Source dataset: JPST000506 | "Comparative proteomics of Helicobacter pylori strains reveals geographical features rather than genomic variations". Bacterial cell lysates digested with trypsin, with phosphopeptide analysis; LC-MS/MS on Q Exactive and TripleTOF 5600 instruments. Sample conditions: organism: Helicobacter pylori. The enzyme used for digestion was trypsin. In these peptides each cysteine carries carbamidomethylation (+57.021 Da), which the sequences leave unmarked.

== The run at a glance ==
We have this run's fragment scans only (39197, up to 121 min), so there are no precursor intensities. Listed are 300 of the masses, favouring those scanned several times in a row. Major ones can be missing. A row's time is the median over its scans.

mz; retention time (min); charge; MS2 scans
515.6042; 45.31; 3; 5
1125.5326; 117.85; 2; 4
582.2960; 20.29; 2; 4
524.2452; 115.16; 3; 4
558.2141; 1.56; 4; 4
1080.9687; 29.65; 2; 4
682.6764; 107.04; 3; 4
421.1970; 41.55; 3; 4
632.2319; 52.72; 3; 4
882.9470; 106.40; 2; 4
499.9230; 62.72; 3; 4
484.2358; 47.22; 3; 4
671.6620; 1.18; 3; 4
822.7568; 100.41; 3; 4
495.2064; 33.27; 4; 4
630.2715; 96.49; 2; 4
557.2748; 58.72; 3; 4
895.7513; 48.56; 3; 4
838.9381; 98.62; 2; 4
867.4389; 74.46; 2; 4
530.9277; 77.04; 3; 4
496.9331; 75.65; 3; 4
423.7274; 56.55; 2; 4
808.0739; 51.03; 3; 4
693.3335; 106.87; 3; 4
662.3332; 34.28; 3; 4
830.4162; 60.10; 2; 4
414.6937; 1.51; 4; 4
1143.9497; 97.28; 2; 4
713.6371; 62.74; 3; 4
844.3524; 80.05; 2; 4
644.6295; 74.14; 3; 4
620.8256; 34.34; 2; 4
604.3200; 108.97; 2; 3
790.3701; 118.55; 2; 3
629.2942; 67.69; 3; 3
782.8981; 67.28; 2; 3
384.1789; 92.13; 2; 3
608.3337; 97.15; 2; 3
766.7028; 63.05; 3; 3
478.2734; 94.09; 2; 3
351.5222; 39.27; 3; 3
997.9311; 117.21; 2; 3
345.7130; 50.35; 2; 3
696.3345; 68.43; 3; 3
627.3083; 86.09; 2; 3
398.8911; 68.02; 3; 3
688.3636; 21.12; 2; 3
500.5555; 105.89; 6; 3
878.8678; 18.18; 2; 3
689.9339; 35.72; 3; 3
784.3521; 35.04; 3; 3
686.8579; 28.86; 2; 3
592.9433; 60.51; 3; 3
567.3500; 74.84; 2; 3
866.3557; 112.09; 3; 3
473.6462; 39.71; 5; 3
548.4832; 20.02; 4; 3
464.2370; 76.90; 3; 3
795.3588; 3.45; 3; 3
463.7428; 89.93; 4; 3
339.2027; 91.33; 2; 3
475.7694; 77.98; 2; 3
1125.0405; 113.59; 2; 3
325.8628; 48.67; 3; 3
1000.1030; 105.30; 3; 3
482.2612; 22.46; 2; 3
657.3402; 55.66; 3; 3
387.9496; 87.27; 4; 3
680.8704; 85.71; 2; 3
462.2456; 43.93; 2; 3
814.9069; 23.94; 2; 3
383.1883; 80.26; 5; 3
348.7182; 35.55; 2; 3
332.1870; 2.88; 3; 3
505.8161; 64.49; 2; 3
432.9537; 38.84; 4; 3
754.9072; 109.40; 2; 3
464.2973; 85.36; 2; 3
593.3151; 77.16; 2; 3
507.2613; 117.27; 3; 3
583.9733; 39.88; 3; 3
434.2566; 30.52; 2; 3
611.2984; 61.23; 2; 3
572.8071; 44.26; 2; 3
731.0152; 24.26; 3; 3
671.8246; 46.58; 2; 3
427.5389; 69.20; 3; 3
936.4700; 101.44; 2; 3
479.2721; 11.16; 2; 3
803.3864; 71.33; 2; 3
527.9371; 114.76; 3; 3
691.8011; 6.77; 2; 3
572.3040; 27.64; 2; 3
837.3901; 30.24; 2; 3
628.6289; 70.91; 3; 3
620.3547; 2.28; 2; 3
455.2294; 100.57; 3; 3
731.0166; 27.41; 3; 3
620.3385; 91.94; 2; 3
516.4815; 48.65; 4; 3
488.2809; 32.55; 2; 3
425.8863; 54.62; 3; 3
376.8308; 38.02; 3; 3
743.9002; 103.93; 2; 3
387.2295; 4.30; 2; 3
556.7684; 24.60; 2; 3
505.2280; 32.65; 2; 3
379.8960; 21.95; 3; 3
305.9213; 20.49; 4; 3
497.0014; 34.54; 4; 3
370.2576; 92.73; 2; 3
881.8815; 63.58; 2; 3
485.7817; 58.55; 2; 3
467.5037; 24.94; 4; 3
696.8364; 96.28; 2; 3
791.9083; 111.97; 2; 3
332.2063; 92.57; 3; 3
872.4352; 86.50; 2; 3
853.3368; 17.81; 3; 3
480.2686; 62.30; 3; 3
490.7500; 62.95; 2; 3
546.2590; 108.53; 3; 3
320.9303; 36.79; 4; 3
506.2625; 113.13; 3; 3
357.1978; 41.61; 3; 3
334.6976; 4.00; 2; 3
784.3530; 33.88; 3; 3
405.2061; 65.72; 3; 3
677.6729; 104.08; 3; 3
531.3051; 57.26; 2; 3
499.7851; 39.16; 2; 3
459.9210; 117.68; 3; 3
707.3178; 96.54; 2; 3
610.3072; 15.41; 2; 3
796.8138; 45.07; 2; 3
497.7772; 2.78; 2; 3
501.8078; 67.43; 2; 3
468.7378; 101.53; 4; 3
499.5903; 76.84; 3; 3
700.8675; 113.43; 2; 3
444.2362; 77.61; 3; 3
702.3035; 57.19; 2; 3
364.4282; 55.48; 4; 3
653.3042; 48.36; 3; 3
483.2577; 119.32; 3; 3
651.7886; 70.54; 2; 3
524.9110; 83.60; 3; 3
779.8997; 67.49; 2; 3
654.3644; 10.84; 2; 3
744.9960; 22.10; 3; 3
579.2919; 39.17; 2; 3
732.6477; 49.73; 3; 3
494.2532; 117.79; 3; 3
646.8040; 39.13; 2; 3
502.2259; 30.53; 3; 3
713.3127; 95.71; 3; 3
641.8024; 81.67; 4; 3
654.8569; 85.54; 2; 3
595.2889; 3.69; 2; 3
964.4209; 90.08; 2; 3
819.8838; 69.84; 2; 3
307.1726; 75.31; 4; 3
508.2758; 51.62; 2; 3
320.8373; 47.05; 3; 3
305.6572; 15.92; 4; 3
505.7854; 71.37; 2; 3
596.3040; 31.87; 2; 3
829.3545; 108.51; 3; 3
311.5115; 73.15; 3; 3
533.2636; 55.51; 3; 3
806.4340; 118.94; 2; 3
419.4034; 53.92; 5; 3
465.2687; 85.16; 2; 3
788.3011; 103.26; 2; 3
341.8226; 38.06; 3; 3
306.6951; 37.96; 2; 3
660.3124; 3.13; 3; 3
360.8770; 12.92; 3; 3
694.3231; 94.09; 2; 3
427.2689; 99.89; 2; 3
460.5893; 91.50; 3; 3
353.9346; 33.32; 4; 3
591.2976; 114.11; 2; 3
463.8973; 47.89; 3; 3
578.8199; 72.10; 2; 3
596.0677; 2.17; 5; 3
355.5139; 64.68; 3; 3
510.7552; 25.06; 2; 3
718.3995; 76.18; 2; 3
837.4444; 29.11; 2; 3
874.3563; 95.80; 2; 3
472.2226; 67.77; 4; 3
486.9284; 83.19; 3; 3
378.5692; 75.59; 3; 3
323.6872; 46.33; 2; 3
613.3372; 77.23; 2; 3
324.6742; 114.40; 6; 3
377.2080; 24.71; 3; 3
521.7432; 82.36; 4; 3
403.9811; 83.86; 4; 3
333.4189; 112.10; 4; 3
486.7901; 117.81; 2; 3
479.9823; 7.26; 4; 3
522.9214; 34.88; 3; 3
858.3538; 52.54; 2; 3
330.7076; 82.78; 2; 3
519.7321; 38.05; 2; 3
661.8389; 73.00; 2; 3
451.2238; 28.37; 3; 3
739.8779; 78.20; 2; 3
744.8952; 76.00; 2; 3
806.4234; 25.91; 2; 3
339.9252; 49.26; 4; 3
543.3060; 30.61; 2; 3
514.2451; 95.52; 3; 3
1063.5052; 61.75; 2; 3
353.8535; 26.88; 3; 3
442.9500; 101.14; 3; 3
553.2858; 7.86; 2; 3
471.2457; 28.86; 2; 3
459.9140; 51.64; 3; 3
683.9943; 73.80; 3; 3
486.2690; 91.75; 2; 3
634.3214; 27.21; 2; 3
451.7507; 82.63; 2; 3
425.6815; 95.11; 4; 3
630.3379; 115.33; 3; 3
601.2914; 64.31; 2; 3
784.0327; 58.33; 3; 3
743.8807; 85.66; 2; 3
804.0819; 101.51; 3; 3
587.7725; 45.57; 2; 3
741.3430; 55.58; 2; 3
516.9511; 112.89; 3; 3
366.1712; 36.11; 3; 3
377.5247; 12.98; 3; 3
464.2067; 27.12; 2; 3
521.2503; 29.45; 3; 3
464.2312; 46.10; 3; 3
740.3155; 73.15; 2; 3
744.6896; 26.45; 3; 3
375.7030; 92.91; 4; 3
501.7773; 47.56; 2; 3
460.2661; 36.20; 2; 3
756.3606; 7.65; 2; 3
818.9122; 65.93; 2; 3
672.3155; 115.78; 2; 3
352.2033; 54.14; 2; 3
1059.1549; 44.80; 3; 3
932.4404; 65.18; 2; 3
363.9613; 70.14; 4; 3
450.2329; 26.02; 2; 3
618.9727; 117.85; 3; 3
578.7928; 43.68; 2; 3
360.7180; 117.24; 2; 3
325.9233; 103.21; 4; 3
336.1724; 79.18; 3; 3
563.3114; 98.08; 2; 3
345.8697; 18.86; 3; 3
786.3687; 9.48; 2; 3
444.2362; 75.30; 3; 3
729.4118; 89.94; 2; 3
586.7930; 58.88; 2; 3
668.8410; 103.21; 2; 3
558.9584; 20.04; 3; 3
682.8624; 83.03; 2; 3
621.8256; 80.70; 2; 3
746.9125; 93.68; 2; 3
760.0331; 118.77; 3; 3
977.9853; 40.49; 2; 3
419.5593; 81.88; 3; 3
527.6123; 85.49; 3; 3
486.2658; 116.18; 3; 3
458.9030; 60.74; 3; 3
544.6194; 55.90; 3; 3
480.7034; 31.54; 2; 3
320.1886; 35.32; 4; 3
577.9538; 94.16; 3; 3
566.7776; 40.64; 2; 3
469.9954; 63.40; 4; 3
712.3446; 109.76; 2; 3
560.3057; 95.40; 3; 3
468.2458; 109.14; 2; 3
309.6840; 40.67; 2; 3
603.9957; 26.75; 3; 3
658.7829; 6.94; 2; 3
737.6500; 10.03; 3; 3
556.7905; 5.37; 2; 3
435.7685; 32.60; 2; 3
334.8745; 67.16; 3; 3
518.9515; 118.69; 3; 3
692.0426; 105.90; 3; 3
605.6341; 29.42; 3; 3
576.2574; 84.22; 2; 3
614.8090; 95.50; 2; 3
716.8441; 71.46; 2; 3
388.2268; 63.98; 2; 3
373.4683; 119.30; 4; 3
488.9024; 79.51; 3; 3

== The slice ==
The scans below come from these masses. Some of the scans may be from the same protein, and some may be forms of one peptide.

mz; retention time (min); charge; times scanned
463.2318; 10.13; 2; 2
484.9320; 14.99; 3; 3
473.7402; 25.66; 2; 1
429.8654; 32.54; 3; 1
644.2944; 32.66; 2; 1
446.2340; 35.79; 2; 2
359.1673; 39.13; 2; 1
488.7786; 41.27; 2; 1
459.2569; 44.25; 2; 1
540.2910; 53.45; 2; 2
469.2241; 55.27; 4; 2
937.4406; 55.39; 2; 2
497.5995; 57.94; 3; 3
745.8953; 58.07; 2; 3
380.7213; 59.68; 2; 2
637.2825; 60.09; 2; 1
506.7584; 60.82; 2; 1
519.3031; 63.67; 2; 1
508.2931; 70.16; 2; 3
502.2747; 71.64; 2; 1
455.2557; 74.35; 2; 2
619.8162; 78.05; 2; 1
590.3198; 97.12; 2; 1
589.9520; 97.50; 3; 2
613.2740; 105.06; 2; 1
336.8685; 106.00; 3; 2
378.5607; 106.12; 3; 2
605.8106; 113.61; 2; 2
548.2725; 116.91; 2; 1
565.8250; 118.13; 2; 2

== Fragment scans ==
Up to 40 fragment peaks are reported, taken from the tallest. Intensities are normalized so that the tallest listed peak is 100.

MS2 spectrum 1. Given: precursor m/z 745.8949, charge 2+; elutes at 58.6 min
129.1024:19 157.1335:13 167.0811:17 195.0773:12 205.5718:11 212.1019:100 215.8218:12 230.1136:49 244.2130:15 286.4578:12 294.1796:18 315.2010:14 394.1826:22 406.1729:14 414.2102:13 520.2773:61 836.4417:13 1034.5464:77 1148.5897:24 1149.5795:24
What each peak is: 129.1024 y1-H2O | 212.1019 b3-H2O | 230.1136 b3 | 294.1796 y2 | 520.2773 y4 | 836.4417 y7 | 1034.5464 y9 | 1148.5897 y10
Match: ASAINPTTSKPEFK (probable, 90%)

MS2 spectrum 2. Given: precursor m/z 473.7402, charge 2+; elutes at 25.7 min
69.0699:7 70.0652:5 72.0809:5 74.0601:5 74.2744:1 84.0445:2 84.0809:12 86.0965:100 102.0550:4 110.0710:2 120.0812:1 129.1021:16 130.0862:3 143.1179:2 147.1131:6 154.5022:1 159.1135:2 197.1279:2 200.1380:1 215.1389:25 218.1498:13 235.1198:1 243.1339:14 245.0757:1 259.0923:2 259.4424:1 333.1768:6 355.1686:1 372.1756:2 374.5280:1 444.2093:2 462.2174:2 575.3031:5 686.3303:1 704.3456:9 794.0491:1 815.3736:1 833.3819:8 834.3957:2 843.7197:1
What each peak is: 84.0445 imm. E-H2O | 84.0809 imm. K-NH3 | 86.0965 imm. L/I | 102.0550 imm. E | 129.1021 y1-H2O | 130.0862 y1-NH3 | 147.1131 y1 | 200.1380 y2-H2O | 215.1389 a2 | 218.1498 y2 | 243.1339 b2 | 245.0757 int ED | 259.0923 int EE | 333.1768 y3 | 372.1756 b3 | 444.2093 y4-H2O | 462.2174 y4 | 575.3031 y5 | 686.3303 y6-H2O | 704.3456 y6 | 815.3736 y7-H2O | 833.3819 y7
Match: IEELEDAK (secure, 99%)

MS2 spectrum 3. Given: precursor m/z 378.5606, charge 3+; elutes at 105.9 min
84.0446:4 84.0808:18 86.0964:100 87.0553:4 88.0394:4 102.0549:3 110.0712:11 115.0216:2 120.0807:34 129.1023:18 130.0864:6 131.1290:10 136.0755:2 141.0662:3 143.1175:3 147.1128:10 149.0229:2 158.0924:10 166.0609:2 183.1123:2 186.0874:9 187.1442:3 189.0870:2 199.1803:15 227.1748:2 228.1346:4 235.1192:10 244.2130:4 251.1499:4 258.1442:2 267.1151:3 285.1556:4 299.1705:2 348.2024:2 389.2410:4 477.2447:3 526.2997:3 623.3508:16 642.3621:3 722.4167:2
What each peak is: 84.0446 imm. E-H2O | 84.0808 imm. K-NH3 | 86.0964 imm. L/I | 87.0553 imm. N | 102.0549 imm. E | 110.0712 imm. H | 129.1023 y1-H2O | 130.0864 y1-NH3 | 147.1128 y1 | 158.0924 int NA-CO | 186.0874 int NA | 199.1803 a2 | 227.1748 b2 | 228.1346 int LN | 235.1192 int PH | 251.1499 int HL | 258.1442 y2-H2O | 285.1556 int NAV | 299.1705 int LNA | 348.2024 int PHL | 389.2410 y3 | 477.2447 int PHLE | 526.2997 y4 | 623.3508 y5 | 722.4167 y6
Match: LLNAVPHLEK (secure, 99%)

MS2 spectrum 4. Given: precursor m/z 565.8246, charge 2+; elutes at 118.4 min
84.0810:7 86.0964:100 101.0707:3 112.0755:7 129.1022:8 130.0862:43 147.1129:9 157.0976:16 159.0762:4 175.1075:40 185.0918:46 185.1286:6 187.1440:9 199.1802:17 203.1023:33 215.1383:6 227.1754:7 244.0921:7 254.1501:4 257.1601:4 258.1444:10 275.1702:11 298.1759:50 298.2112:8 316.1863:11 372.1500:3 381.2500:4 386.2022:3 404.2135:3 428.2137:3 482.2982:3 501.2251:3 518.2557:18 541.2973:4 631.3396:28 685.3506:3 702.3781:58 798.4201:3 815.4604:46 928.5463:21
What each peak is: 84.0810 imm. K-NH3 | 86.0964 imm. L/I | 101.0707 imm. Q | 129.1022 y1-H2O | 130.0862 y1-NH3 | 147.1129 y1 | 175.1075 a2 | 185.0918 b2-H2O | 185.1286 int LA | 187.1440 int TL-CO | 199.1802 int LL-CO | 203.1023 b2 | 215.1383 int TL | 227.1754 int LL | 244.0921 int NE | 257.1601 y2-H2O | 258.1444 y2-NH3 | 275.1702 y2 | 298.1759 b3-H2O | 298.2112 int LLA | 316.1863 b3 | 372.1500 int NEQ | 386.2022 y3-H2O | 404.2135 y3 | 428.2137 int ALNE | 482.2982 b5-H2O | 501.2251 y4-NH3 | 518.2557 y4 | 631.3396 y5 | 685.3506 y6-NH3 | 702.3781 y6 | 815.4604 y7 | 928.5463 y8
Match: TTLLALNEQK (secure, 99%)

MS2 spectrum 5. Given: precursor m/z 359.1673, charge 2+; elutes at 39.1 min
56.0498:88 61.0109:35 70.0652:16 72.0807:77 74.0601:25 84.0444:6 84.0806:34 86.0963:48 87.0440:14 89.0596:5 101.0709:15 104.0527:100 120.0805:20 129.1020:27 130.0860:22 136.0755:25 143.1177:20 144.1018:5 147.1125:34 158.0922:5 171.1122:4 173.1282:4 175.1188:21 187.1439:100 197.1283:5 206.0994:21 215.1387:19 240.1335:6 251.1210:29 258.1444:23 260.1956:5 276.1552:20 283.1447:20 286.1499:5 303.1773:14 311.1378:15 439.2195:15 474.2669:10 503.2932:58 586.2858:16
What each peak is: nothing assigned
Match: no confident match

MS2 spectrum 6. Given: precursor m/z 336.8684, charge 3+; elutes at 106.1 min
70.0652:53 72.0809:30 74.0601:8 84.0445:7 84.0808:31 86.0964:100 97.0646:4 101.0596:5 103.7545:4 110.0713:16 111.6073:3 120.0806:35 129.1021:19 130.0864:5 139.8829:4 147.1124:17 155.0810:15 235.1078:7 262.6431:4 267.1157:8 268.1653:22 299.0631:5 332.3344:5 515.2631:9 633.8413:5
What each peak is: nothing assigned
Match: not identified

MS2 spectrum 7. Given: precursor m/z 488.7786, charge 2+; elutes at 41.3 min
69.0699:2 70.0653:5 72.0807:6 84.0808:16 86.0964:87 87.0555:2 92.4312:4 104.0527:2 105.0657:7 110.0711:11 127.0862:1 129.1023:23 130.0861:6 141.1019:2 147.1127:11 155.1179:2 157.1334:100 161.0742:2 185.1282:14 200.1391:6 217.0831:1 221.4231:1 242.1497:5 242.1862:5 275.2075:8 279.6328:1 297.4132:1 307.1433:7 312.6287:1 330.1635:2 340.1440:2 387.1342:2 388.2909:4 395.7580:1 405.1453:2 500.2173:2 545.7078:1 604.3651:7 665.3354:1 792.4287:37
What each peak is: 84.0808 imm. K-NH3 | 86.0964 imm. L/I | 104.0527 imm. M | 129.1023 y1-H2O | 130.0861 y1-NH3 | 147.1127 y1 | 157.1334 a2 | 185.1282 b2 | 217.0831 int SE | 242.1497 b3 | 242.1862 int LK | 275.2075 y2 | 330.1635 int SEL | 388.2909 y3 | 405.1453 int GMSE | 604.3651 y5 | 792.4287 y7
Match: AIGMSELKK (secure, 99%)

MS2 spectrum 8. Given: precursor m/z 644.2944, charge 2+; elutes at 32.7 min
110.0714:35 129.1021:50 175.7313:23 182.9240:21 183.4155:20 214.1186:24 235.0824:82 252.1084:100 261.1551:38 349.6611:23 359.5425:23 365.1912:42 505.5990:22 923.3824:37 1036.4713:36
What each peak is: 110.0714 imm. H | 129.1021 y1-H2O | 235.0824 b2-NH3 | 252.1084 b2 | 261.1551 y2 | 365.1912 b3 | 923.3824 y7 | 1036.4713 y8
Match: NHLMCEEINK (probable, 90%)

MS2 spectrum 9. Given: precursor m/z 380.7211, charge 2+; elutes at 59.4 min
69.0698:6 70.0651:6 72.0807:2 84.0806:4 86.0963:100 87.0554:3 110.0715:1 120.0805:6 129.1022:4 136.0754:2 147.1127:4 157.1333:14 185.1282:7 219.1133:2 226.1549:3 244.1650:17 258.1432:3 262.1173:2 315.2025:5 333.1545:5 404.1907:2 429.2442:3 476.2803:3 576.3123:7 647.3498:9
What each peak is: 70.0651 imm. P | 84.0806 imm. K-NH3 | 86.0963 imm. L/I | 87.0554 imm. N | 120.0805 imm. F | 129.1022 y1-H2O | 147.1127 y1 | 157.1333 a2 | 185.1282 b2 | 219.1133 int AF | 226.1549 y2-H2O | 244.1650 y2 | 262.1173 int FN | 315.2025 y3 | 333.1545 int AFN | 404.1907 int AFNA | 429.2442 y4 | 576.3123 y5 | 647.3498 y6
Match: IAFNAPK (secure, 99%)

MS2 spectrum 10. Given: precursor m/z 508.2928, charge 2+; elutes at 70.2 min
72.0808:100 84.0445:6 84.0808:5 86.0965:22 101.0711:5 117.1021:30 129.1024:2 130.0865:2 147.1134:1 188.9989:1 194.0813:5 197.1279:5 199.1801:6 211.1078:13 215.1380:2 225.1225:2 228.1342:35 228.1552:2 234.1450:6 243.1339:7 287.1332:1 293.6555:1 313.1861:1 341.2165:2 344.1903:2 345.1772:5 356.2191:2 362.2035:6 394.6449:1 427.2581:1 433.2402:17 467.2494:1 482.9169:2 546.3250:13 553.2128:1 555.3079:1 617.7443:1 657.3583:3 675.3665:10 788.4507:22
What each peak is: 72.0808 imm. V | 84.0445 imm. E-H2O | 84.0808 imm. K-NH3 | 86.0965 imm. L/I | 101.0711 imm. Q | 129.1024 y1-H2O | 130.0865 y1-NH3 | 147.1134 y1 | 211.1078 b2-NH3 | 215.1380 int LE-CO | 225.1225 int LE-H2O | 228.1342 b2 | 234.1450 y2 | 243.1339 int LE | 287.1332 int AQS | 313.1861 int IAQ | 341.2165 b3 | 344.1903 y3-H2O | 345.1772 y3-NH3 | 356.2191 int LEI | 362.2035 y3 | 427.2581 int LEIA | 433.2402 y4 | 546.3250 y5 | 657.3583 y6-H2O | 675.3665 y6 | 788.4507 y7
Match: VQLEIAQSK (secure, 99%)

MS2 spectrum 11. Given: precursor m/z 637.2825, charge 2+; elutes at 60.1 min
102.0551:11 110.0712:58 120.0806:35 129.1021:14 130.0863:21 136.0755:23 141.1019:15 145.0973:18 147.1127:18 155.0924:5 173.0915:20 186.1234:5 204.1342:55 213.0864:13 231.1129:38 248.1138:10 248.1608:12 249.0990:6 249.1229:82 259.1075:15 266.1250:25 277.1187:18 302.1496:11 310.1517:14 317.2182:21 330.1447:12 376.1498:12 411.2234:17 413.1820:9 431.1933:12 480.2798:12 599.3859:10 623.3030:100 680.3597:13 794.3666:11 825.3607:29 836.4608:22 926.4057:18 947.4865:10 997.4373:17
What each peak is: 102.0551 a1 | 120.0806 imm. F | 129.1021 y1-H2O | 130.0863 y1-NH3 | 136.0755 imm. Y | 145.0973 int AT-CO | 147.1127 y1 | 173.0915 int AT | 213.0864 int DP | 248.1608 y2 | 249.1229 a2 | 259.1075 b2-H2O | 277.1187 b2 | 330.1447 b3-H2O | 376.1498 int PDY | 411.2234 y3 | 413.1820 y7(2+) | 431.1933 b4-H2O | 623.3030 y5 | 825.3607 y7 | 926.4057 y8 | 997.4373 y9
Match: EFATSDPDYTK (secure, 99%)

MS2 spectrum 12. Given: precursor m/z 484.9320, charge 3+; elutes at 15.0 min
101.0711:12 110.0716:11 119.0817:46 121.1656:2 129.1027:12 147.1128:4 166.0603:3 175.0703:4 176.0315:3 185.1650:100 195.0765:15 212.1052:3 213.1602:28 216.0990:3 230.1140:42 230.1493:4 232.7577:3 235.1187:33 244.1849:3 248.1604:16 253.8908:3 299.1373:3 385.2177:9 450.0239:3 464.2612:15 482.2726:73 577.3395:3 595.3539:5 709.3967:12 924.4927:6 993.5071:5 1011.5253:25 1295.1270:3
What each peak is: 101.0711 imm. Q | 110.0716 imm. H | 129.1027 y1-H2O | 147.1128 y1 | 175.0703 int SS | 185.1650 a2 | 212.1052 int TQ-H2O | 213.1602 b2 | 216.0990 int QS | 230.1140 int TQ | 230.1493 y2-H2O | 235.1187 int PH | 248.1604 y2 | 385.2177 y3 | 464.2612 y4-H2O | 482.2726 y4 | 577.3395 y5-H2O | 595.3539 y5 | 709.3967 y6 | 924.4927 y8 | 993.5071 y9-H2O | 1011.5253 y9
Match: VITQSSQNLPHTK (secure, 99%)

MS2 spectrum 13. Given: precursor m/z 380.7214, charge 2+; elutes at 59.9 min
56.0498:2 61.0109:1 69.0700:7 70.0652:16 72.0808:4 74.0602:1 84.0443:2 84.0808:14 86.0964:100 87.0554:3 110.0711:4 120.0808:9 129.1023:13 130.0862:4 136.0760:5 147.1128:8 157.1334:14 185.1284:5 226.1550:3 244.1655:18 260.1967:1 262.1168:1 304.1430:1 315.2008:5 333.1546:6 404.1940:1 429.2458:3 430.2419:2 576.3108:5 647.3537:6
Same precursor as scan 9. Shared peaks include scan 9's b2, y1, y2, y3, y4, y5 and y6.
What each peak is: 70.0652 imm. P | 84.0808 imm. K-NH3 | 86.0964 imm. L/I | 87.0554 imm. N | 120.0808 imm. F | 129.1023 y1-H2O | 130.0862 y1-NH3 | 147.1128 y1 | 157.1334 a2 | 185.1284 b2 | 226.1550 y2-H2O | 244.1655 y2 | 262.1168 int FN | 315.2008 y3 | 333.1546 int AFN | 404.1940 int AFNA | 429.2458 y4 | 576.3108 y5 | 647.3537 y6
Match: IAFNAPK (secure, 99%)

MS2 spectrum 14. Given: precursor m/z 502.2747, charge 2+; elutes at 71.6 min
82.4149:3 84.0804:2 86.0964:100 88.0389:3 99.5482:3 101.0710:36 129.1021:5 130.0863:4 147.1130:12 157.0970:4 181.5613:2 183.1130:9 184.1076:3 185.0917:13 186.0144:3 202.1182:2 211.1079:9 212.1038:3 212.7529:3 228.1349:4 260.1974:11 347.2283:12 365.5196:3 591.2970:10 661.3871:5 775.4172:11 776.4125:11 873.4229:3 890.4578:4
What each peak is: 84.0804 imm. K-NH3 | 86.0964 imm. L/I | 88.0389 imm. D | 129.1021 y1-H2O | 130.0863 y1-NH3 | 147.1130 y1 | 211.1079 b2-NH3 | 228.1349 b2 | 260.1974 y2 | 347.2283 y3 | 661.3871 y6 | 776.4125 y7 | 873.4229 y8-NH3 | 890.4578 y8
Match: LNDSNLSLK (secure, 99%)

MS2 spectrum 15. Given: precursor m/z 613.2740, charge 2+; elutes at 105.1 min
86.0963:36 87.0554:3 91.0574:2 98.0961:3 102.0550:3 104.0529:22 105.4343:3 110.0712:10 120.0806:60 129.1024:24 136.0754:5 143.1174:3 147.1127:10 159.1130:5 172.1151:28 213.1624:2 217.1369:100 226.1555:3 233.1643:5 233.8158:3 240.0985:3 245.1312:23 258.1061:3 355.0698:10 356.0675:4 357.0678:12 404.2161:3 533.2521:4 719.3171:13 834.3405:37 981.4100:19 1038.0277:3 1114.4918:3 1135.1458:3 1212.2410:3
What each peak is: nothing assigned
Match: no confident match

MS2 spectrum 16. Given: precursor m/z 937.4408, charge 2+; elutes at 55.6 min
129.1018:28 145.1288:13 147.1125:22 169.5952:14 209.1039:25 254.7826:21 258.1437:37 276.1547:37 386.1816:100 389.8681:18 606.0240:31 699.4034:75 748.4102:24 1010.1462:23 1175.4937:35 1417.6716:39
What each peak is: 129.1018 y1-H2O | 147.1125 y1 | 209.1039 int HA | 258.1437 y2-H2O | 276.1547 y2 | 386.1816 b3 | 699.4034 y6 | 1417.6716 y12
Match: TFHAGDKCEEPNLVEK (probable, 90%)

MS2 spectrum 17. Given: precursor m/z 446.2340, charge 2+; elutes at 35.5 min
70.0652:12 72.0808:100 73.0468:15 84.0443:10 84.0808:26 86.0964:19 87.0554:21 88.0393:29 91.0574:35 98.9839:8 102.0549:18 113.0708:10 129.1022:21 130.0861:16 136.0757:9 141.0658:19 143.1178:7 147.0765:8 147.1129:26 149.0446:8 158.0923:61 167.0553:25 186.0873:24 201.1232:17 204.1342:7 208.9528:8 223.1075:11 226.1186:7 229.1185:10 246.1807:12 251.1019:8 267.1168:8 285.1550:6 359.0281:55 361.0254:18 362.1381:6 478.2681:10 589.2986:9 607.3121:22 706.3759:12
What each peak is: 72.0808 imm. V | 84.0443 imm. E-H2O | 84.0808 imm. K-NH3 | 87.0554 a1 | 102.0549 imm. E | 129.1022 y1-H2O | 130.0861 y1-NH3 | 147.1129 y1 | 158.0923 a2 | 186.0873 b2 | 201.1232 int VE-CO | 229.1185 int VE | 246.1807 y2 | 285.1550 b3 | 362.1381 int ETM | 478.2681 y4 | 589.2986 y5-H2O | 607.3121 y5 | 706.3759 y6
Match: NAVETMVK (secure, 99%)

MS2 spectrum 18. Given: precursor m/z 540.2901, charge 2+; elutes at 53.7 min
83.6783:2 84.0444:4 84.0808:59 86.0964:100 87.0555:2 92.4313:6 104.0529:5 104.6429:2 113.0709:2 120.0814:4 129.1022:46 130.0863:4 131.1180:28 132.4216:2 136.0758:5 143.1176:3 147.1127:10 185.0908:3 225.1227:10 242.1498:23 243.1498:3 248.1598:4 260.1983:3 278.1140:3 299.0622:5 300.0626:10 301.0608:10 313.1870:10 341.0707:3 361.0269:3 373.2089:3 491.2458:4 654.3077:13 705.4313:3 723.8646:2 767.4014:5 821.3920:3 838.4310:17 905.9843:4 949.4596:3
What each peak is: 84.0444 imm. E-H2O | 84.0808 imm. K-NH3 | 86.0964 imm. L/I | 87.0555 imm. N | 129.1022 y1-H2O | 130.0863 y1-NH3 | 136.0758 imm. Y | 147.1127 y1 | 225.1227 b2-NH3 | 242.1498 b2 | 248.1598 y2 | 278.1140 int YN | 313.1870 b3 | 491.2458 y4 | 654.3077 y5 | 838.4310 y7 | 949.4596 y8-NH3
Match: LQAIYNETK (secure, 99%)

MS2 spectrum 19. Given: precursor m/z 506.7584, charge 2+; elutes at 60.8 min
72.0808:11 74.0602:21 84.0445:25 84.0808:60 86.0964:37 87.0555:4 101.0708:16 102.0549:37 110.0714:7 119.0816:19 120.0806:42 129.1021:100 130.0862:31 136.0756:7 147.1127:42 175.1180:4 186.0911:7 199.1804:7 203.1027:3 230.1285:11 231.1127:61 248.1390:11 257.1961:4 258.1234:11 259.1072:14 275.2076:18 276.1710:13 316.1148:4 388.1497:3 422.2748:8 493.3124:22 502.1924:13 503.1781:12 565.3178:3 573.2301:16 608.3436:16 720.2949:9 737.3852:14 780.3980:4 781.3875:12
What each peak is: 84.0445 imm. E-H2O | 84.0808 imm. K-NH3 | 101.0708 a1 | 102.0549 imm. E | 120.0806 imm. F | 129.1021 y1-H2O | 130.0862 y1-NH3 | 147.1127 y1 | 248.1390 a2 | 257.1961 y2-H2O | 258.1234 b2-H2O | 259.1072 b2-NH3 | 275.2076 y2 | 316.1148 int EDA | 388.1497 b3-NH3 | 422.2748 y3 | 493.3124 y4 | 502.1924 b4-H2O | 503.1781 b4-NH3 | 573.2301 b5-H2O | 608.3436 y5 | 720.2949 b6-H2O | 737.3852 y6
Match: QFEDAFKK (secure, 99%)

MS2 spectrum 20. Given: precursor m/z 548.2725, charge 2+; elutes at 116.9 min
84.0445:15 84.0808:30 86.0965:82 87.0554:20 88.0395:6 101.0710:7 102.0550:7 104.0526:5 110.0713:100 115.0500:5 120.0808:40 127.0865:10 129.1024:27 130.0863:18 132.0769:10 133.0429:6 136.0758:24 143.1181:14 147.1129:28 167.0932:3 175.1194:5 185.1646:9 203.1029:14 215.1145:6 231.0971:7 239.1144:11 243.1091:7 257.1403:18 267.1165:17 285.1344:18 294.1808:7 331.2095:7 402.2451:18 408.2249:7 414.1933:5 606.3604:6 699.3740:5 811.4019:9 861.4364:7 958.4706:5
What each peak is: 84.0808 imm. K-NH3 | 87.0554 imm. N | 110.0713 imm. H | 120.0808 imm. F | 129.1024 y1-H2O | 130.0863 y1-NH3 | 147.1129 y1 | 257.1403 a2 | 285.1344 b2 | 294.1808 y2 | 414.1933 b3-H2O | 811.4019 y7 | 958.4706 y8
Match: HFFNANAFK (secure, 99%)

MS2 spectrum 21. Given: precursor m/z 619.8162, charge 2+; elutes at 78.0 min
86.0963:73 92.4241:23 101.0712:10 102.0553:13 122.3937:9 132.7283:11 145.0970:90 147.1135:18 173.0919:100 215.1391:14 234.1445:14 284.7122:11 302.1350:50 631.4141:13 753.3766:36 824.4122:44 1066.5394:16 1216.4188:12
What each peak is: 86.0963 imm. L/I | 101.0712 imm. Q | 102.0553 imm. E | 145.0970 a2 | 147.1135 y1 | 173.0919 b2 | 234.1445 y2 | 302.1350 b3 | 753.3766 y6 | 824.4122 y7 | 1066.5394 y9
Match: TAEIAN(deam)QYLSK (favoured, 70%); or TAEIANQ(deam)YLSK (outside chance, 25%)

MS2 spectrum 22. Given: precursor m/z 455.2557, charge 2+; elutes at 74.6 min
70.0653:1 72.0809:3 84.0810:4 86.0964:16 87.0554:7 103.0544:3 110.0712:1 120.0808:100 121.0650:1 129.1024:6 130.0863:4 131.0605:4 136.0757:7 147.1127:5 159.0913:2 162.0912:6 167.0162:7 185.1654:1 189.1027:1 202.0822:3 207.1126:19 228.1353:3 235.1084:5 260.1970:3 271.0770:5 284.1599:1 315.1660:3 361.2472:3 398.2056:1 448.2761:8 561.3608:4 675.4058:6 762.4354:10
What each peak is: 84.0810 imm. K-NH3 | 86.0964 imm. L/I | 87.0554 imm. N | 120.0808 imm. F | 129.1024 y1-H2O | 130.0863 y1-NH3 | 147.1127 y1 | 202.0822 int SN | 207.1126 a2 | 228.1353 int NI | 235.1084 b2 | 260.1970 y2 | 315.1660 int SNI | 361.2472 y3 | 448.2761 y4 | 561.3608 y5 | 675.4058 y6 | 762.4354 y7
Match: FSNISTLK (secure, 99%)

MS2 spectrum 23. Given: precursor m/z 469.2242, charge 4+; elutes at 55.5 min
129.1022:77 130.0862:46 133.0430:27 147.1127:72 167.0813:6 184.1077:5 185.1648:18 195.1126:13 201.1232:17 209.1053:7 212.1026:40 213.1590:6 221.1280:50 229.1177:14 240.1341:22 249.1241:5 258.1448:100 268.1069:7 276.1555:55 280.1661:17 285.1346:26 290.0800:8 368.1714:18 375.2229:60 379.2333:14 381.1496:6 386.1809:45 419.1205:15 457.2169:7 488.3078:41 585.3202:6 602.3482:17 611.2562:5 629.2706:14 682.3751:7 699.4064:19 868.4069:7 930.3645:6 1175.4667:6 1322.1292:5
The same neutral mass as scan 16, at another charge and at about the same time. Shared peaks include scan 16's b3, y1, y2 and y6.
What each peak is: 129.1022 y1-H2O | 130.0862 y1-NH3 | 133.0430 imm. C(cam) | 147.1127 y1 | 184.1077 int PN-CO | 185.1648 int LV-CO | 209.1053 int HA | 212.1026 int PN | 213.1590 int LV | 221.1280 a2 | 229.1177 b4(2+) | 249.1241 b2 | 258.1448 y2-H2O | 276.1555 y2 | 285.1346 int FH | 290.0800 int CE | 368.1714 b3-H2O | 375.2229 y3 | 381.1496 int HAGD | 386.1809 b3 | 419.1205 int CEE | 457.2169 b4 | 488.3078 y4 | 585.3202 y5-NH3 | 602.3482 y5 | 611.2562 b6-H2O | 629.2706 b6 | 682.3751 y6-NH3 | 699.4064 y6 | 1175.4667 b10
Match: TFHAGDKCEEPNLVEK (secure, 99%)

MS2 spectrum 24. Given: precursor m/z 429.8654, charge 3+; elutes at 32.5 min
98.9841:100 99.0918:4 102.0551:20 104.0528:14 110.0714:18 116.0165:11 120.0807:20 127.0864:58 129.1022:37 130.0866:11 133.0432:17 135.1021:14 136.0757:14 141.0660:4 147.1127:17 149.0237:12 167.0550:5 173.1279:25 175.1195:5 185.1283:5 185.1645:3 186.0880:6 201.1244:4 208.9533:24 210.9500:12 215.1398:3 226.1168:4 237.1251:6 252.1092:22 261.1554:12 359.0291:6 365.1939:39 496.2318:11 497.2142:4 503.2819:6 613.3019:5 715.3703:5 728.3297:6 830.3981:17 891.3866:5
Same neutral mass as scan 8, in a different charge state and at about the same time. The peaks in common include scan 8's b2, b3 and y2.
What each peak is: 102.0551 imm. E | 104.0528 imm. M | 110.0714 imm. H | 129.1022 y1-H2O | 130.0866 y1-NH3 | 133.0432 imm. C(cam) | 147.1127 y1 | 252.1092 b2 | 261.1554 y2 | 365.1939 b3 | 496.2318 b4 | 503.2819 y4
Match: NHLMCEEINK (secure, 99%)

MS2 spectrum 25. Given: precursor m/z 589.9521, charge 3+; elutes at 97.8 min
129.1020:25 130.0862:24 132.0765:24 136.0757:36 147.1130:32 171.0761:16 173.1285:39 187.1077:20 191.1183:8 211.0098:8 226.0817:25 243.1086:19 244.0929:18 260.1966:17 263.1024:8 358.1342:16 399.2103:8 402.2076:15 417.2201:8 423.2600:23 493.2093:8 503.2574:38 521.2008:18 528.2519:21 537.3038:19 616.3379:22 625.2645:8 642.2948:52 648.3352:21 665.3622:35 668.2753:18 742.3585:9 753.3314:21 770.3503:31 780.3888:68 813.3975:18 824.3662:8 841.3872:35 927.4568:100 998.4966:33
What each peak is: 129.1020 y1-H2O | 130.0862 y1-NH3 | 136.0757 imm. Y | 147.1130 y1 | 226.0817 b2-NH3 | 243.1086 b2 | 244.0929 int EN | 260.1966 y2 | 263.1024 int FD | 358.1342 int DQN | 399.2103 b3 | 423.2600 y3 | 521.2008 int DQNY | 528.2519 b4 | 537.3038 y4 | 625.2645 b5-NH3 | 642.2948 b5 | 648.3352 y5-NH3 | 665.3622 y5 | 742.3585 a6 | 753.3314 b6-NH3 | 770.3503 b6 | 780.3888 y6 | 813.3975 a7 | 824.3662 b7-NH3 | 841.3872 b7 | 927.4568 y7 | 998.4966 y8
Match: NQRENQAFDQNYLK (secure, 99%)

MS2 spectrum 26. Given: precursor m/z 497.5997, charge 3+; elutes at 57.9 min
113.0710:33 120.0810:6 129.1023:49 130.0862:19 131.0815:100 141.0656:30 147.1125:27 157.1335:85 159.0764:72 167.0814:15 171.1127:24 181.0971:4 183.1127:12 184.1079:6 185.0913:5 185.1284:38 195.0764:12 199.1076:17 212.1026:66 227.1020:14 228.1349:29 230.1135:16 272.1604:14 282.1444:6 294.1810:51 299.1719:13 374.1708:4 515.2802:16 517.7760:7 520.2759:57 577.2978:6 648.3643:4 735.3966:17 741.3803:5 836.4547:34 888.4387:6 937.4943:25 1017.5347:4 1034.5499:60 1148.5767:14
Same neutral mass as scan 1, at another charge. Shared peaks include that scan's b3, y2, y4, y7, y9 and y10.
What each peak is: 120.0810 imm. F | 129.1023 y1-H2O | 130.0862 y1-NH3 | 131.0815 a2 | 141.0656 b2-H2O | 147.1125 y1 | 157.1335 int AI-CO | 159.0764 b2 | 171.1127 int PT-CO | 181.0971 int PT-H2O | 185.1284 int AI | 199.1076 int PT | 212.1026 b3-H2O | 227.1020 int PE | 228.1349 int IN | 230.1135 b3 | 272.1604 int SAI | 294.1810 y2 | 299.1719 int AIN | 374.1708 int PEF | 515.2802 int PTTSK | 517.7760 y9(2+) | 520.2759 y4 | 648.3643 y5 | 735.3966 y6 | 836.4547 y7 | 937.4943 y8 | 1017.5347 y9-NH3 | 1034.5499 y9 | 1148.5767 y10
Match: ASAINPTTSKPEFK (secure, 99%)

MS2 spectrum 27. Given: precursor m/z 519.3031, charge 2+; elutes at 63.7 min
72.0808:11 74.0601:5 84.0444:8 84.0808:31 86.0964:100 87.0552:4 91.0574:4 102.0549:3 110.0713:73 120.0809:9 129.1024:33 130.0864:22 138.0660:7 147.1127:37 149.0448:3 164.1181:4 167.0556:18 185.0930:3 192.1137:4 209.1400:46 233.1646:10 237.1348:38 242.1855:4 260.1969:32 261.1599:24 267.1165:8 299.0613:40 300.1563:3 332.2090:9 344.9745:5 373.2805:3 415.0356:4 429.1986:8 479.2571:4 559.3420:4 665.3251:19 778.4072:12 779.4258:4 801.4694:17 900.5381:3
What each peak is: 72.0808 imm. V | 84.0444 imm. E-H2O | 84.0808 imm. K-NH3 | 86.0964 imm. L/I | 102.0549 imm. E | 110.0713 imm. H | 129.1024 y1-H2O | 130.0864 y1-NH3 | 147.1127 y1 | 209.1400 a2 | 237.1348 b2 | 242.1855 y2-H2O | 260.1969 y2 | 300.1563 int LEG | 332.2090 b3-H2O | 373.2805 y3 | 429.1986 int LEGE | 479.2571 b4 | 559.3420 y5 | 665.3251 b6 | 778.4072 b7 | 801.4694 y7 | 900.5381 y8
Match: HVLEGEIIK (secure, 99%)

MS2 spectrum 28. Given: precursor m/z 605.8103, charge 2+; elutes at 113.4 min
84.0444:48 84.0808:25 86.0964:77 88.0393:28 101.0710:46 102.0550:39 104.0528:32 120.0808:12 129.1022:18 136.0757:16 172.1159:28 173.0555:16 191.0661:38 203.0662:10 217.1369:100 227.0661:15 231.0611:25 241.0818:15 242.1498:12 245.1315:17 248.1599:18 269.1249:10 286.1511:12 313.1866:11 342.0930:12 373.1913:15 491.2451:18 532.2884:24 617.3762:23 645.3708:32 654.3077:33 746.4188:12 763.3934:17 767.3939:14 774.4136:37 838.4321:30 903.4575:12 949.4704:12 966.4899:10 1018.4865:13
Against scan 18, this peptide measures about 131.04 Da heavier. The peaks in common include scan 18's y2, y4, y5 and y7. Moved by the same mass: that scan's b2 to 373.1913 (b3 here).
What each peak is: 84.0444 imm. E-H2O | 84.0808 imm. K-NH3 | 86.0964 imm. L/I | 101.0710 imm. Q | 102.0550 imm. E | 104.0528 imm. M | 129.1022 y1-H2O | 136.0757 imm. Y | 217.1369 a2 | 245.1315 b2 | 248.1599 y2 | 313.1866 int LQA | 373.1913 b3 | 491.2451 y4 | 654.3077 y5 | 767.3939 y6 | 838.4321 y7 | 949.4704 y8-NH3 | 966.4899 y8
Match: MLQAIYNETK (secure, 99%)

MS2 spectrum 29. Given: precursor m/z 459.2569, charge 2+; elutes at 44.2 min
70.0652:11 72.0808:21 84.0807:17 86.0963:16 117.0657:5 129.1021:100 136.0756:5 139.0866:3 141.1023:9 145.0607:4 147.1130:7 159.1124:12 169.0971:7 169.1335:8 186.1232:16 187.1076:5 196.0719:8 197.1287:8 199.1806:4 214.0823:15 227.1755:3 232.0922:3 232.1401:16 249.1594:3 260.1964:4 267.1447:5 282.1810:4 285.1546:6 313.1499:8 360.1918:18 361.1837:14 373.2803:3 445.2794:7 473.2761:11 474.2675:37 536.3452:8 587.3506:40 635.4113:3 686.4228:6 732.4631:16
What each peak is: 72.0808 imm. V | 86.0963 imm. L/I | 117.0657 a2 | 145.0607 b2 | 214.0823 b3-H2O | 232.0922 b3 | 232.1401 y2 | 313.1499 b4-H2O | 361.1837 y3 | 474.2675 y4 | 587.3506 y5 | 686.4228 y6
Match: GSSVLIEGR (secure, 99%)

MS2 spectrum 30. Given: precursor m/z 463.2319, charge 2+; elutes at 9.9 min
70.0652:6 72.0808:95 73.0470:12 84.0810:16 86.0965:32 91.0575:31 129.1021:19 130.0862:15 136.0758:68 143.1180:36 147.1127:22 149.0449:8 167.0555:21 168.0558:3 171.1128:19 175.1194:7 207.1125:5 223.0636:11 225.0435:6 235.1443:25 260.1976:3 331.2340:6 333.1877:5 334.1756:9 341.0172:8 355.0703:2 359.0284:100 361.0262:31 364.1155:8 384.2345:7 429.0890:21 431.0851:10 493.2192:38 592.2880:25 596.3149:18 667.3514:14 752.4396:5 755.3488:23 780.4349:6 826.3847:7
What each peak is: 72.0808 imm. V | 136.0758 imm. Y | 143.1180 a2 | 171.1128 b2 | 175.1194 y1 | 333.1877 y3 | 334.1756 b3 | 493.2192 y4 | 592.2880 y5 | 755.3488 y6 | 826.3847 y7
Match: VAYVCSAR (secure, 99%)

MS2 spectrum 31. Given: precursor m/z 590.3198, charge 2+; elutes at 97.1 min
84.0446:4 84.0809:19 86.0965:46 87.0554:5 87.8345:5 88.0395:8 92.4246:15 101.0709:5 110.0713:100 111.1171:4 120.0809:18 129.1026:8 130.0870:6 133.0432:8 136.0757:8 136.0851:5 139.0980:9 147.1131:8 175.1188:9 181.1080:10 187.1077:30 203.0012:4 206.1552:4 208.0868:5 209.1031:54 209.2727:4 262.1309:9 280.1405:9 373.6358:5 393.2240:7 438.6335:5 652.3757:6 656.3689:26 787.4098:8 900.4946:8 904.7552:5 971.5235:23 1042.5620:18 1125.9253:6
What each peak is: 84.0446 imm. E-H2O | 86.0965 imm. L/I | 110.0713 imm. H | 175.1188 y1 | 181.1080 a2 | 209.1031 b2 | 262.1309 b3-H2O | 280.1405 b3 | 393.2240 b4 | 656.3689 y6 | 787.4098 y7 | 900.4946 y8 | 971.5235 y9 | 1042.5620 y10
Match: HAALMPAELAR (secure, 99%)

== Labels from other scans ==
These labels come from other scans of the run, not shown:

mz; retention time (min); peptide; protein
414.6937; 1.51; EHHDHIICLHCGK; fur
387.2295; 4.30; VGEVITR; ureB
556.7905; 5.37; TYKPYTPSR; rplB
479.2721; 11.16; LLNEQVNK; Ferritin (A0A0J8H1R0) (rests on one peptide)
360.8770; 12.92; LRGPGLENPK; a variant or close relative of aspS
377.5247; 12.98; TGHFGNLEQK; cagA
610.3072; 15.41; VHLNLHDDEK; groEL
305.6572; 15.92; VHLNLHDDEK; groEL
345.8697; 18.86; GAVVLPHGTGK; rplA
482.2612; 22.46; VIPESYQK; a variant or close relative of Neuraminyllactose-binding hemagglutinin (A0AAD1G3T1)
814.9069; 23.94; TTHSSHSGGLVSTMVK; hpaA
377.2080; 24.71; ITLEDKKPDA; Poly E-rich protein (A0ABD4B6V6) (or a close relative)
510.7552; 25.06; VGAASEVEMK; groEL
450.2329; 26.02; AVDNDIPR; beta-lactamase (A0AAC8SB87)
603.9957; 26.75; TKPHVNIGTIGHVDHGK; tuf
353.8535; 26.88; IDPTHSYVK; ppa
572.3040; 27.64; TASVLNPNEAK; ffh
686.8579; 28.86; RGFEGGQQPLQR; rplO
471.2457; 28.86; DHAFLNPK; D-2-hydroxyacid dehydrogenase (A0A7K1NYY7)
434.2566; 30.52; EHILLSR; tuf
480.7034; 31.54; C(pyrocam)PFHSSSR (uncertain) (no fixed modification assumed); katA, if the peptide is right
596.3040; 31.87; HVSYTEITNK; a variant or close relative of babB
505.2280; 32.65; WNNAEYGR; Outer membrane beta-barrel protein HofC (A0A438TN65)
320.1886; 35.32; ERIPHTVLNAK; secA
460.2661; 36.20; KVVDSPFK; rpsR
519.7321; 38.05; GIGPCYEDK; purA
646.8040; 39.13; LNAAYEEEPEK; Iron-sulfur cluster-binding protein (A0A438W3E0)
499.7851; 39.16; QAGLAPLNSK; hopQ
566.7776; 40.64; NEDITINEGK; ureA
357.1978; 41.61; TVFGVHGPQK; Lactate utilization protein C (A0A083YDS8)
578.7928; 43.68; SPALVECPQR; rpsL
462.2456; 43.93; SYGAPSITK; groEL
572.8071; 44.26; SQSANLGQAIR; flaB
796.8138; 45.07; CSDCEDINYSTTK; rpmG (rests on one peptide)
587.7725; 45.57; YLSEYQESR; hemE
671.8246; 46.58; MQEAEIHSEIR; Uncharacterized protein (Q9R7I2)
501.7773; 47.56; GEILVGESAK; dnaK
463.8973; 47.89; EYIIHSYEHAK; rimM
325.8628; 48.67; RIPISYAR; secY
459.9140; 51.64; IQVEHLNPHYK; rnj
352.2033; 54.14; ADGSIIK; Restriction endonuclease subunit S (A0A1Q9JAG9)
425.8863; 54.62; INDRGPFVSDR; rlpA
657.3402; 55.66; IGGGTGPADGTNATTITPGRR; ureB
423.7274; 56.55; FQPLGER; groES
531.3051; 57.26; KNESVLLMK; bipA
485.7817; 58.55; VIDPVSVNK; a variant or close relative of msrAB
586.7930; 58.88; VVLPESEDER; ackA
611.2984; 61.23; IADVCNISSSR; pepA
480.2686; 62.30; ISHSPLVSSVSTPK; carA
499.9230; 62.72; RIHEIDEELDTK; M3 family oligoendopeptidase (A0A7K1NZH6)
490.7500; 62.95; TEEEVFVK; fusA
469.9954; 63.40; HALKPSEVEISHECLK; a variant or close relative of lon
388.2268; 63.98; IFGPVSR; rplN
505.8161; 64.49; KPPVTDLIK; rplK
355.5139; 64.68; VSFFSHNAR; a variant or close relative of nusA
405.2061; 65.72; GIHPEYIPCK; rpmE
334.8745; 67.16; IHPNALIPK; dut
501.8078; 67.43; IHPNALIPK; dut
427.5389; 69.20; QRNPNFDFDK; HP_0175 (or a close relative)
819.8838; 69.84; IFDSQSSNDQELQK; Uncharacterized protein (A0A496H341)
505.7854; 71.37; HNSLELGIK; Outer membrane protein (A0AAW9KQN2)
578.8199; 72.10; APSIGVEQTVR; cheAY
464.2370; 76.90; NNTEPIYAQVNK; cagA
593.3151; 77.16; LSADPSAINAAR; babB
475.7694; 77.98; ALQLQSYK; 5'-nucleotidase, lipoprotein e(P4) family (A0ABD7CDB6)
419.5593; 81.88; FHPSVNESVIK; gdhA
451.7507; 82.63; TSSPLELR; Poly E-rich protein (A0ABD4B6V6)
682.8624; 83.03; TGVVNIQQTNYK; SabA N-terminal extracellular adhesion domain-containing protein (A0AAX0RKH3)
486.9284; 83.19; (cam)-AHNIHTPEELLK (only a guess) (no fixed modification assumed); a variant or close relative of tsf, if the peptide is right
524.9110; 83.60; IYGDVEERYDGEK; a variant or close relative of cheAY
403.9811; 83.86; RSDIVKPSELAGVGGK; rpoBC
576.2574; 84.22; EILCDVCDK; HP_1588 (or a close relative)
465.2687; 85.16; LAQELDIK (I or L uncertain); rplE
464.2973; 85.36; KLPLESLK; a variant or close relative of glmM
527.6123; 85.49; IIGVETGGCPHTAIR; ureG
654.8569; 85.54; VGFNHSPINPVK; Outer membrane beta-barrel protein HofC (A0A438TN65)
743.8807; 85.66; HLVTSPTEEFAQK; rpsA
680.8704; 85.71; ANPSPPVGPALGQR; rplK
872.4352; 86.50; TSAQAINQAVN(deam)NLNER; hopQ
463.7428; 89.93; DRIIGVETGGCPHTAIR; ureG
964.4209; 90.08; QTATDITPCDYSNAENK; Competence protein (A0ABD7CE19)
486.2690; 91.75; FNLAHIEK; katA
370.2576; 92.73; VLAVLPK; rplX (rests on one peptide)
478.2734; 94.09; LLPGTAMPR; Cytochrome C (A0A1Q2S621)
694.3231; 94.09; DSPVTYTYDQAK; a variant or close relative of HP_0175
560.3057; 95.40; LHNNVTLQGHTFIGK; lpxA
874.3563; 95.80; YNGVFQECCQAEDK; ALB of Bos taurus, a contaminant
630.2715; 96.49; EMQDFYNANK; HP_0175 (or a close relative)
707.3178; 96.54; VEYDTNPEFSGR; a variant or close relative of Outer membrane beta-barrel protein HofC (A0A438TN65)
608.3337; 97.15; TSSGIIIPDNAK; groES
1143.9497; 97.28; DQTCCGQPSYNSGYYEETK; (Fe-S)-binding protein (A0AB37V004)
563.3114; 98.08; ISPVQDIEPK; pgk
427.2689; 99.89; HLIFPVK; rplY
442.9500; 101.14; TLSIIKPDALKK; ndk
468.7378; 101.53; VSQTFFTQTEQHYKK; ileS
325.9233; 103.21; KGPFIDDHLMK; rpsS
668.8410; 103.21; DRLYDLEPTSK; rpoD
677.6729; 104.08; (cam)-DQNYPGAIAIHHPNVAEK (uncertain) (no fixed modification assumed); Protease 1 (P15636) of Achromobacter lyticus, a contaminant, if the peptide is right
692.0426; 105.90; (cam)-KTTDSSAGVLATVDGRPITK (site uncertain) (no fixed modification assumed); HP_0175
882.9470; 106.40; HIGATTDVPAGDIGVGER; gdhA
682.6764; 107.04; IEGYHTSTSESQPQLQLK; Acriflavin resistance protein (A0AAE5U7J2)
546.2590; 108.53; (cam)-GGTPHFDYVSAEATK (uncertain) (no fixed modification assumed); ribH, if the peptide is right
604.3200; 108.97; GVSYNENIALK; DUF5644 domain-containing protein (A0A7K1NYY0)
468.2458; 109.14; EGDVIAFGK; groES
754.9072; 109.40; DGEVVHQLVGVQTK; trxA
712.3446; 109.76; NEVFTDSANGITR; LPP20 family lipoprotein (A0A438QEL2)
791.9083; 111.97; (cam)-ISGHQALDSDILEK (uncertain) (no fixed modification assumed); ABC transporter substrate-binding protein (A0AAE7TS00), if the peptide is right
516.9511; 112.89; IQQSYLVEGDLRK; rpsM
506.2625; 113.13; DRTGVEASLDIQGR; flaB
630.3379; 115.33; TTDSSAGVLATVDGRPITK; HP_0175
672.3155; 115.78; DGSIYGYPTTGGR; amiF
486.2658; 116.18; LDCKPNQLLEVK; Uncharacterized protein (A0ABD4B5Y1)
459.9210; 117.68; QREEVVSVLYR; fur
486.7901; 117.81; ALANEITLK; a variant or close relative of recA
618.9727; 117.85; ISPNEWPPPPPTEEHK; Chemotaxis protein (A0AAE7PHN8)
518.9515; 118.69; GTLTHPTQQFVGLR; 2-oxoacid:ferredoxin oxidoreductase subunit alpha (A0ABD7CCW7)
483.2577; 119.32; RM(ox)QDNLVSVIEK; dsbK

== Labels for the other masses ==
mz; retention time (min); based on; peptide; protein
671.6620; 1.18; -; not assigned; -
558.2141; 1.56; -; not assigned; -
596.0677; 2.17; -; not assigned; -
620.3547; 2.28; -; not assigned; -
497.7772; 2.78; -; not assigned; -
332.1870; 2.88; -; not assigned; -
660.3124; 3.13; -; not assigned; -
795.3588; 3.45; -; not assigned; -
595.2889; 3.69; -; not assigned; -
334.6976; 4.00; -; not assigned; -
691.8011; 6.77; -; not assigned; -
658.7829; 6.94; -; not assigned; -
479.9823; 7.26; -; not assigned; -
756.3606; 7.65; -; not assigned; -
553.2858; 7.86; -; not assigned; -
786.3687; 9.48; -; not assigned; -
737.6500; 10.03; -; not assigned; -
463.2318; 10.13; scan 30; VAYVCSAR; a variant or close relative of vdlD
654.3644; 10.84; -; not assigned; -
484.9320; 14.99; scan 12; VITQSSQNLPHTK; a variant or close relative of leuS
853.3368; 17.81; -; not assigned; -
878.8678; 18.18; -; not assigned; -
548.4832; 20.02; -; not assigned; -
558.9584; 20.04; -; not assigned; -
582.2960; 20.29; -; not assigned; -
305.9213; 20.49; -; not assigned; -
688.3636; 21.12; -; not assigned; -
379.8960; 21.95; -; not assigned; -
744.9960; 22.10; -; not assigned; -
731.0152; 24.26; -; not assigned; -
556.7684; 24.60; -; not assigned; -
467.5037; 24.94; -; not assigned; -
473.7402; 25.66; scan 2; IEELEDAK; tatB
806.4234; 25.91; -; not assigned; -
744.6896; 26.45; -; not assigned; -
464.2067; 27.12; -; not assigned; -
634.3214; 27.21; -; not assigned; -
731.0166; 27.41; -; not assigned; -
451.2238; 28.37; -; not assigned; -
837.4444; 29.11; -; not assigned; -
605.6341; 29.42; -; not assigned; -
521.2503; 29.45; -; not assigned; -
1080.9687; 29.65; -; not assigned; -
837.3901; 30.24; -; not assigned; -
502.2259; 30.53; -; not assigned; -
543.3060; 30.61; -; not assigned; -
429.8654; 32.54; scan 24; NHLMCEEINK; pcm
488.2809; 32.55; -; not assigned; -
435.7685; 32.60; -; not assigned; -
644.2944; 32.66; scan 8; NHLMCEEINK; pcm
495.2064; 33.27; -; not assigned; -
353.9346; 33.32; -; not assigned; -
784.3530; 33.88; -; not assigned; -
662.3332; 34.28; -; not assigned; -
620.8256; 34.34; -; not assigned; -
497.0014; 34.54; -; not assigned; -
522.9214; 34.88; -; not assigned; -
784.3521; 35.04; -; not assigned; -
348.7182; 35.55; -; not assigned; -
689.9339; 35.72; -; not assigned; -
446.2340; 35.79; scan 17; NAVETMVK; Enoyl-ACP reductase (A0A1Q4N084)
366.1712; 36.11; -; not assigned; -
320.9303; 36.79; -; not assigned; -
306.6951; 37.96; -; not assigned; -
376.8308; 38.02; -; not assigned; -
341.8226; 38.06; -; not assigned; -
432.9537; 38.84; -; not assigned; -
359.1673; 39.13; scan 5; not assigned; -
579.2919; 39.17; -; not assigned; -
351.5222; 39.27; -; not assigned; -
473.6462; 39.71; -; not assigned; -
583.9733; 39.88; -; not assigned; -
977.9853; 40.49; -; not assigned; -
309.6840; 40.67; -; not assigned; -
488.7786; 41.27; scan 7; AIGMSELKK; efp
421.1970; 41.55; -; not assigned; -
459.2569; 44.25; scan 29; GSSVLIEGR; ssb
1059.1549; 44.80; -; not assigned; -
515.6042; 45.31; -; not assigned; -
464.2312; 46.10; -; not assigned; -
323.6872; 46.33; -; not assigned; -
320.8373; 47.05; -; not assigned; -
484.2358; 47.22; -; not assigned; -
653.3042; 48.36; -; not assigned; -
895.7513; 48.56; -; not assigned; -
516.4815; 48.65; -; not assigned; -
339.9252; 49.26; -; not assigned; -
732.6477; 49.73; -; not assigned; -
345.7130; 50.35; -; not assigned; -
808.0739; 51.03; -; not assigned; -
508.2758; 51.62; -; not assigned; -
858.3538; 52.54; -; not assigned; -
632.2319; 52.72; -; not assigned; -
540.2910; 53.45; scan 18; LQAIYNETK; frr
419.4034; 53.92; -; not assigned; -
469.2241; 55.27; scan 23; TFHAGDKCEEPNLVEK; efp
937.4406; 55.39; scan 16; TFHAGDKCEEPNLVEK; efp
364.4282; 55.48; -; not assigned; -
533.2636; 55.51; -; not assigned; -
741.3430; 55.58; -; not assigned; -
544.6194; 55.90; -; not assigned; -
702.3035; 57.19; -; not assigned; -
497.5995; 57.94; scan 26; ASAINPTTSKPEFK; a variant or close relative of leuS
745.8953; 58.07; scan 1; ASAINPTTSKPEFK; a variant or close relative of leuS
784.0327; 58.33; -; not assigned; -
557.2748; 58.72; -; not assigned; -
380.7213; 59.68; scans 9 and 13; IAFNAPK; DUF177 domain-containing protein (A0ABD7CBK0)
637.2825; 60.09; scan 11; EFATSDPDYTK; leuS
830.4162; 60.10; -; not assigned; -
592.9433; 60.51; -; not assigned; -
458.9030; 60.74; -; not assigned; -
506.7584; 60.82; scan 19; QFEDAFKK; HP_0031
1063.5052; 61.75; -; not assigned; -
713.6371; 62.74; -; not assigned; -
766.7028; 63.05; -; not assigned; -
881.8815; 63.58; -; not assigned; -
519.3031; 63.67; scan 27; HVLEGEIIK; efp
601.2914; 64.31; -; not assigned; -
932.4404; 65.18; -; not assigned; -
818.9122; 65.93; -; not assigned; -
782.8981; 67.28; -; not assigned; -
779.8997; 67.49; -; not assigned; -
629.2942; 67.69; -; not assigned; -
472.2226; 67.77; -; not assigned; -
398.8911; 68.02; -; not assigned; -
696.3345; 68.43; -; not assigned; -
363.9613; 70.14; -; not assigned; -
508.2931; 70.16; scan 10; VQLEIAQSK; Lipoprotein (A0A2T6SUN6)
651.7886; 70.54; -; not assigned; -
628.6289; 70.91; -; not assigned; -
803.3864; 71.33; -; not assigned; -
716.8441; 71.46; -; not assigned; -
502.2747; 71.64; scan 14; LNDSNLSLK; a variant or close relative of xseB
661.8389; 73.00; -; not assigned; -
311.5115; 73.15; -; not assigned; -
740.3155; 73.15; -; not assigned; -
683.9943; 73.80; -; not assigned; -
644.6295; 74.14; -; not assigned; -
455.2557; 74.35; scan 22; FSNISTLK; Outer membrane protein (A0ABD7CDV8)
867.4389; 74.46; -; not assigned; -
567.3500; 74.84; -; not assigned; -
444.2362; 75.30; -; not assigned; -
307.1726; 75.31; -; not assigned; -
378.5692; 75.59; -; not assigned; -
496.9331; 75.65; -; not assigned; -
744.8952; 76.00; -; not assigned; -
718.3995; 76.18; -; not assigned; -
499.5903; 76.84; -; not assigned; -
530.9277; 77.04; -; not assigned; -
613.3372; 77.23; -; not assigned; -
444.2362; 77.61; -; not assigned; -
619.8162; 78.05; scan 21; TAEIAN(deam)QYLSK (site uncertain); ssb
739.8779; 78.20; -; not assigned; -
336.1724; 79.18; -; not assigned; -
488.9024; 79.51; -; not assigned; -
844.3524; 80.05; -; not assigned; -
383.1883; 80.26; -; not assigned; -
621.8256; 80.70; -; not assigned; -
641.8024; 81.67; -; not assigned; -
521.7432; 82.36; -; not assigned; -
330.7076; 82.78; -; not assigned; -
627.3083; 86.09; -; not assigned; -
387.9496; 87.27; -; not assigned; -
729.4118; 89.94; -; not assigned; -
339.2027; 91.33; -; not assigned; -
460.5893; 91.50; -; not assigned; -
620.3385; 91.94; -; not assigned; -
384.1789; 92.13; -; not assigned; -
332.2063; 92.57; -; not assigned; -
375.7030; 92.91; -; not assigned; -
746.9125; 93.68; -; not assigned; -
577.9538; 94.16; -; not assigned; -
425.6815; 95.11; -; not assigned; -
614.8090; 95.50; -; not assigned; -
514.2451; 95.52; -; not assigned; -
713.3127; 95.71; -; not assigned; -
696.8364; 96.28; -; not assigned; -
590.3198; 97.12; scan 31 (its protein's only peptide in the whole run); HAALMPAELAR; Methyltransferase (A0A438ZHD9) (rests on one peptide)
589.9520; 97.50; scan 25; NQRENQAFDQNYLK; leuS
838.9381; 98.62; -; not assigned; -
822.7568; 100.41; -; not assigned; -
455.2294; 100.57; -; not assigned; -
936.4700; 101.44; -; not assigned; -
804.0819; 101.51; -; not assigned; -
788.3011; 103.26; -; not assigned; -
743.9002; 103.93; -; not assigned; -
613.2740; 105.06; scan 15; not assigned; -
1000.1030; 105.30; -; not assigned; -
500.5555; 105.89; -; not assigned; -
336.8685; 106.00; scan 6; not assigned; -
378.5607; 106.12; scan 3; LLNAVPHLEK; dppF
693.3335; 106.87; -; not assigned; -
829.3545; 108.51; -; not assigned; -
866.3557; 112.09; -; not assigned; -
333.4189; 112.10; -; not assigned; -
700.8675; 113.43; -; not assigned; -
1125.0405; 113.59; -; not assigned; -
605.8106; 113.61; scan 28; MLQAIYNETK; frr
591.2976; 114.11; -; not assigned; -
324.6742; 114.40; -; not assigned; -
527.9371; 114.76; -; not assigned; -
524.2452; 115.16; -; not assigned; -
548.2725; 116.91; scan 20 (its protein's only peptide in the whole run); HFFNANAFK; Sodium-dependent transporter (A0A3N5DC68) (rests on one peptide)
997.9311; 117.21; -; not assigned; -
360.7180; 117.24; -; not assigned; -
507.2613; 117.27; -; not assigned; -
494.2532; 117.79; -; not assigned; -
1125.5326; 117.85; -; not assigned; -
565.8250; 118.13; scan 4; TTLLALNEQK; a variant or close relative of thrC
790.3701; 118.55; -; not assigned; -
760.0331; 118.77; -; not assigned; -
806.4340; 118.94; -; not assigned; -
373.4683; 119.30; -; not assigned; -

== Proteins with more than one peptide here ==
- Scans 1, 11, 12, 25 and 26: 4 peptides of Leucine--tRNA ligase (leuS, Q9ZJ63) or of its close relatives.
- Scans 7, 16, 23 and 27: 3 peptides of Elongation factor P (efp, P56004). These scans cover residues 2-10, 54-69 and 166-174 of its 187 residues.
- Scans 18 and 28: 2 peptides of Ribosome-recycling factor (frr, P56398). These scans cover residues 1-10 of its 185 residues.
- Scans 21 and 29: 2 peptides of Single-stranded DNA-binding protein (ssb, O25841). These scans cover residues 59-78 of its 179 residues.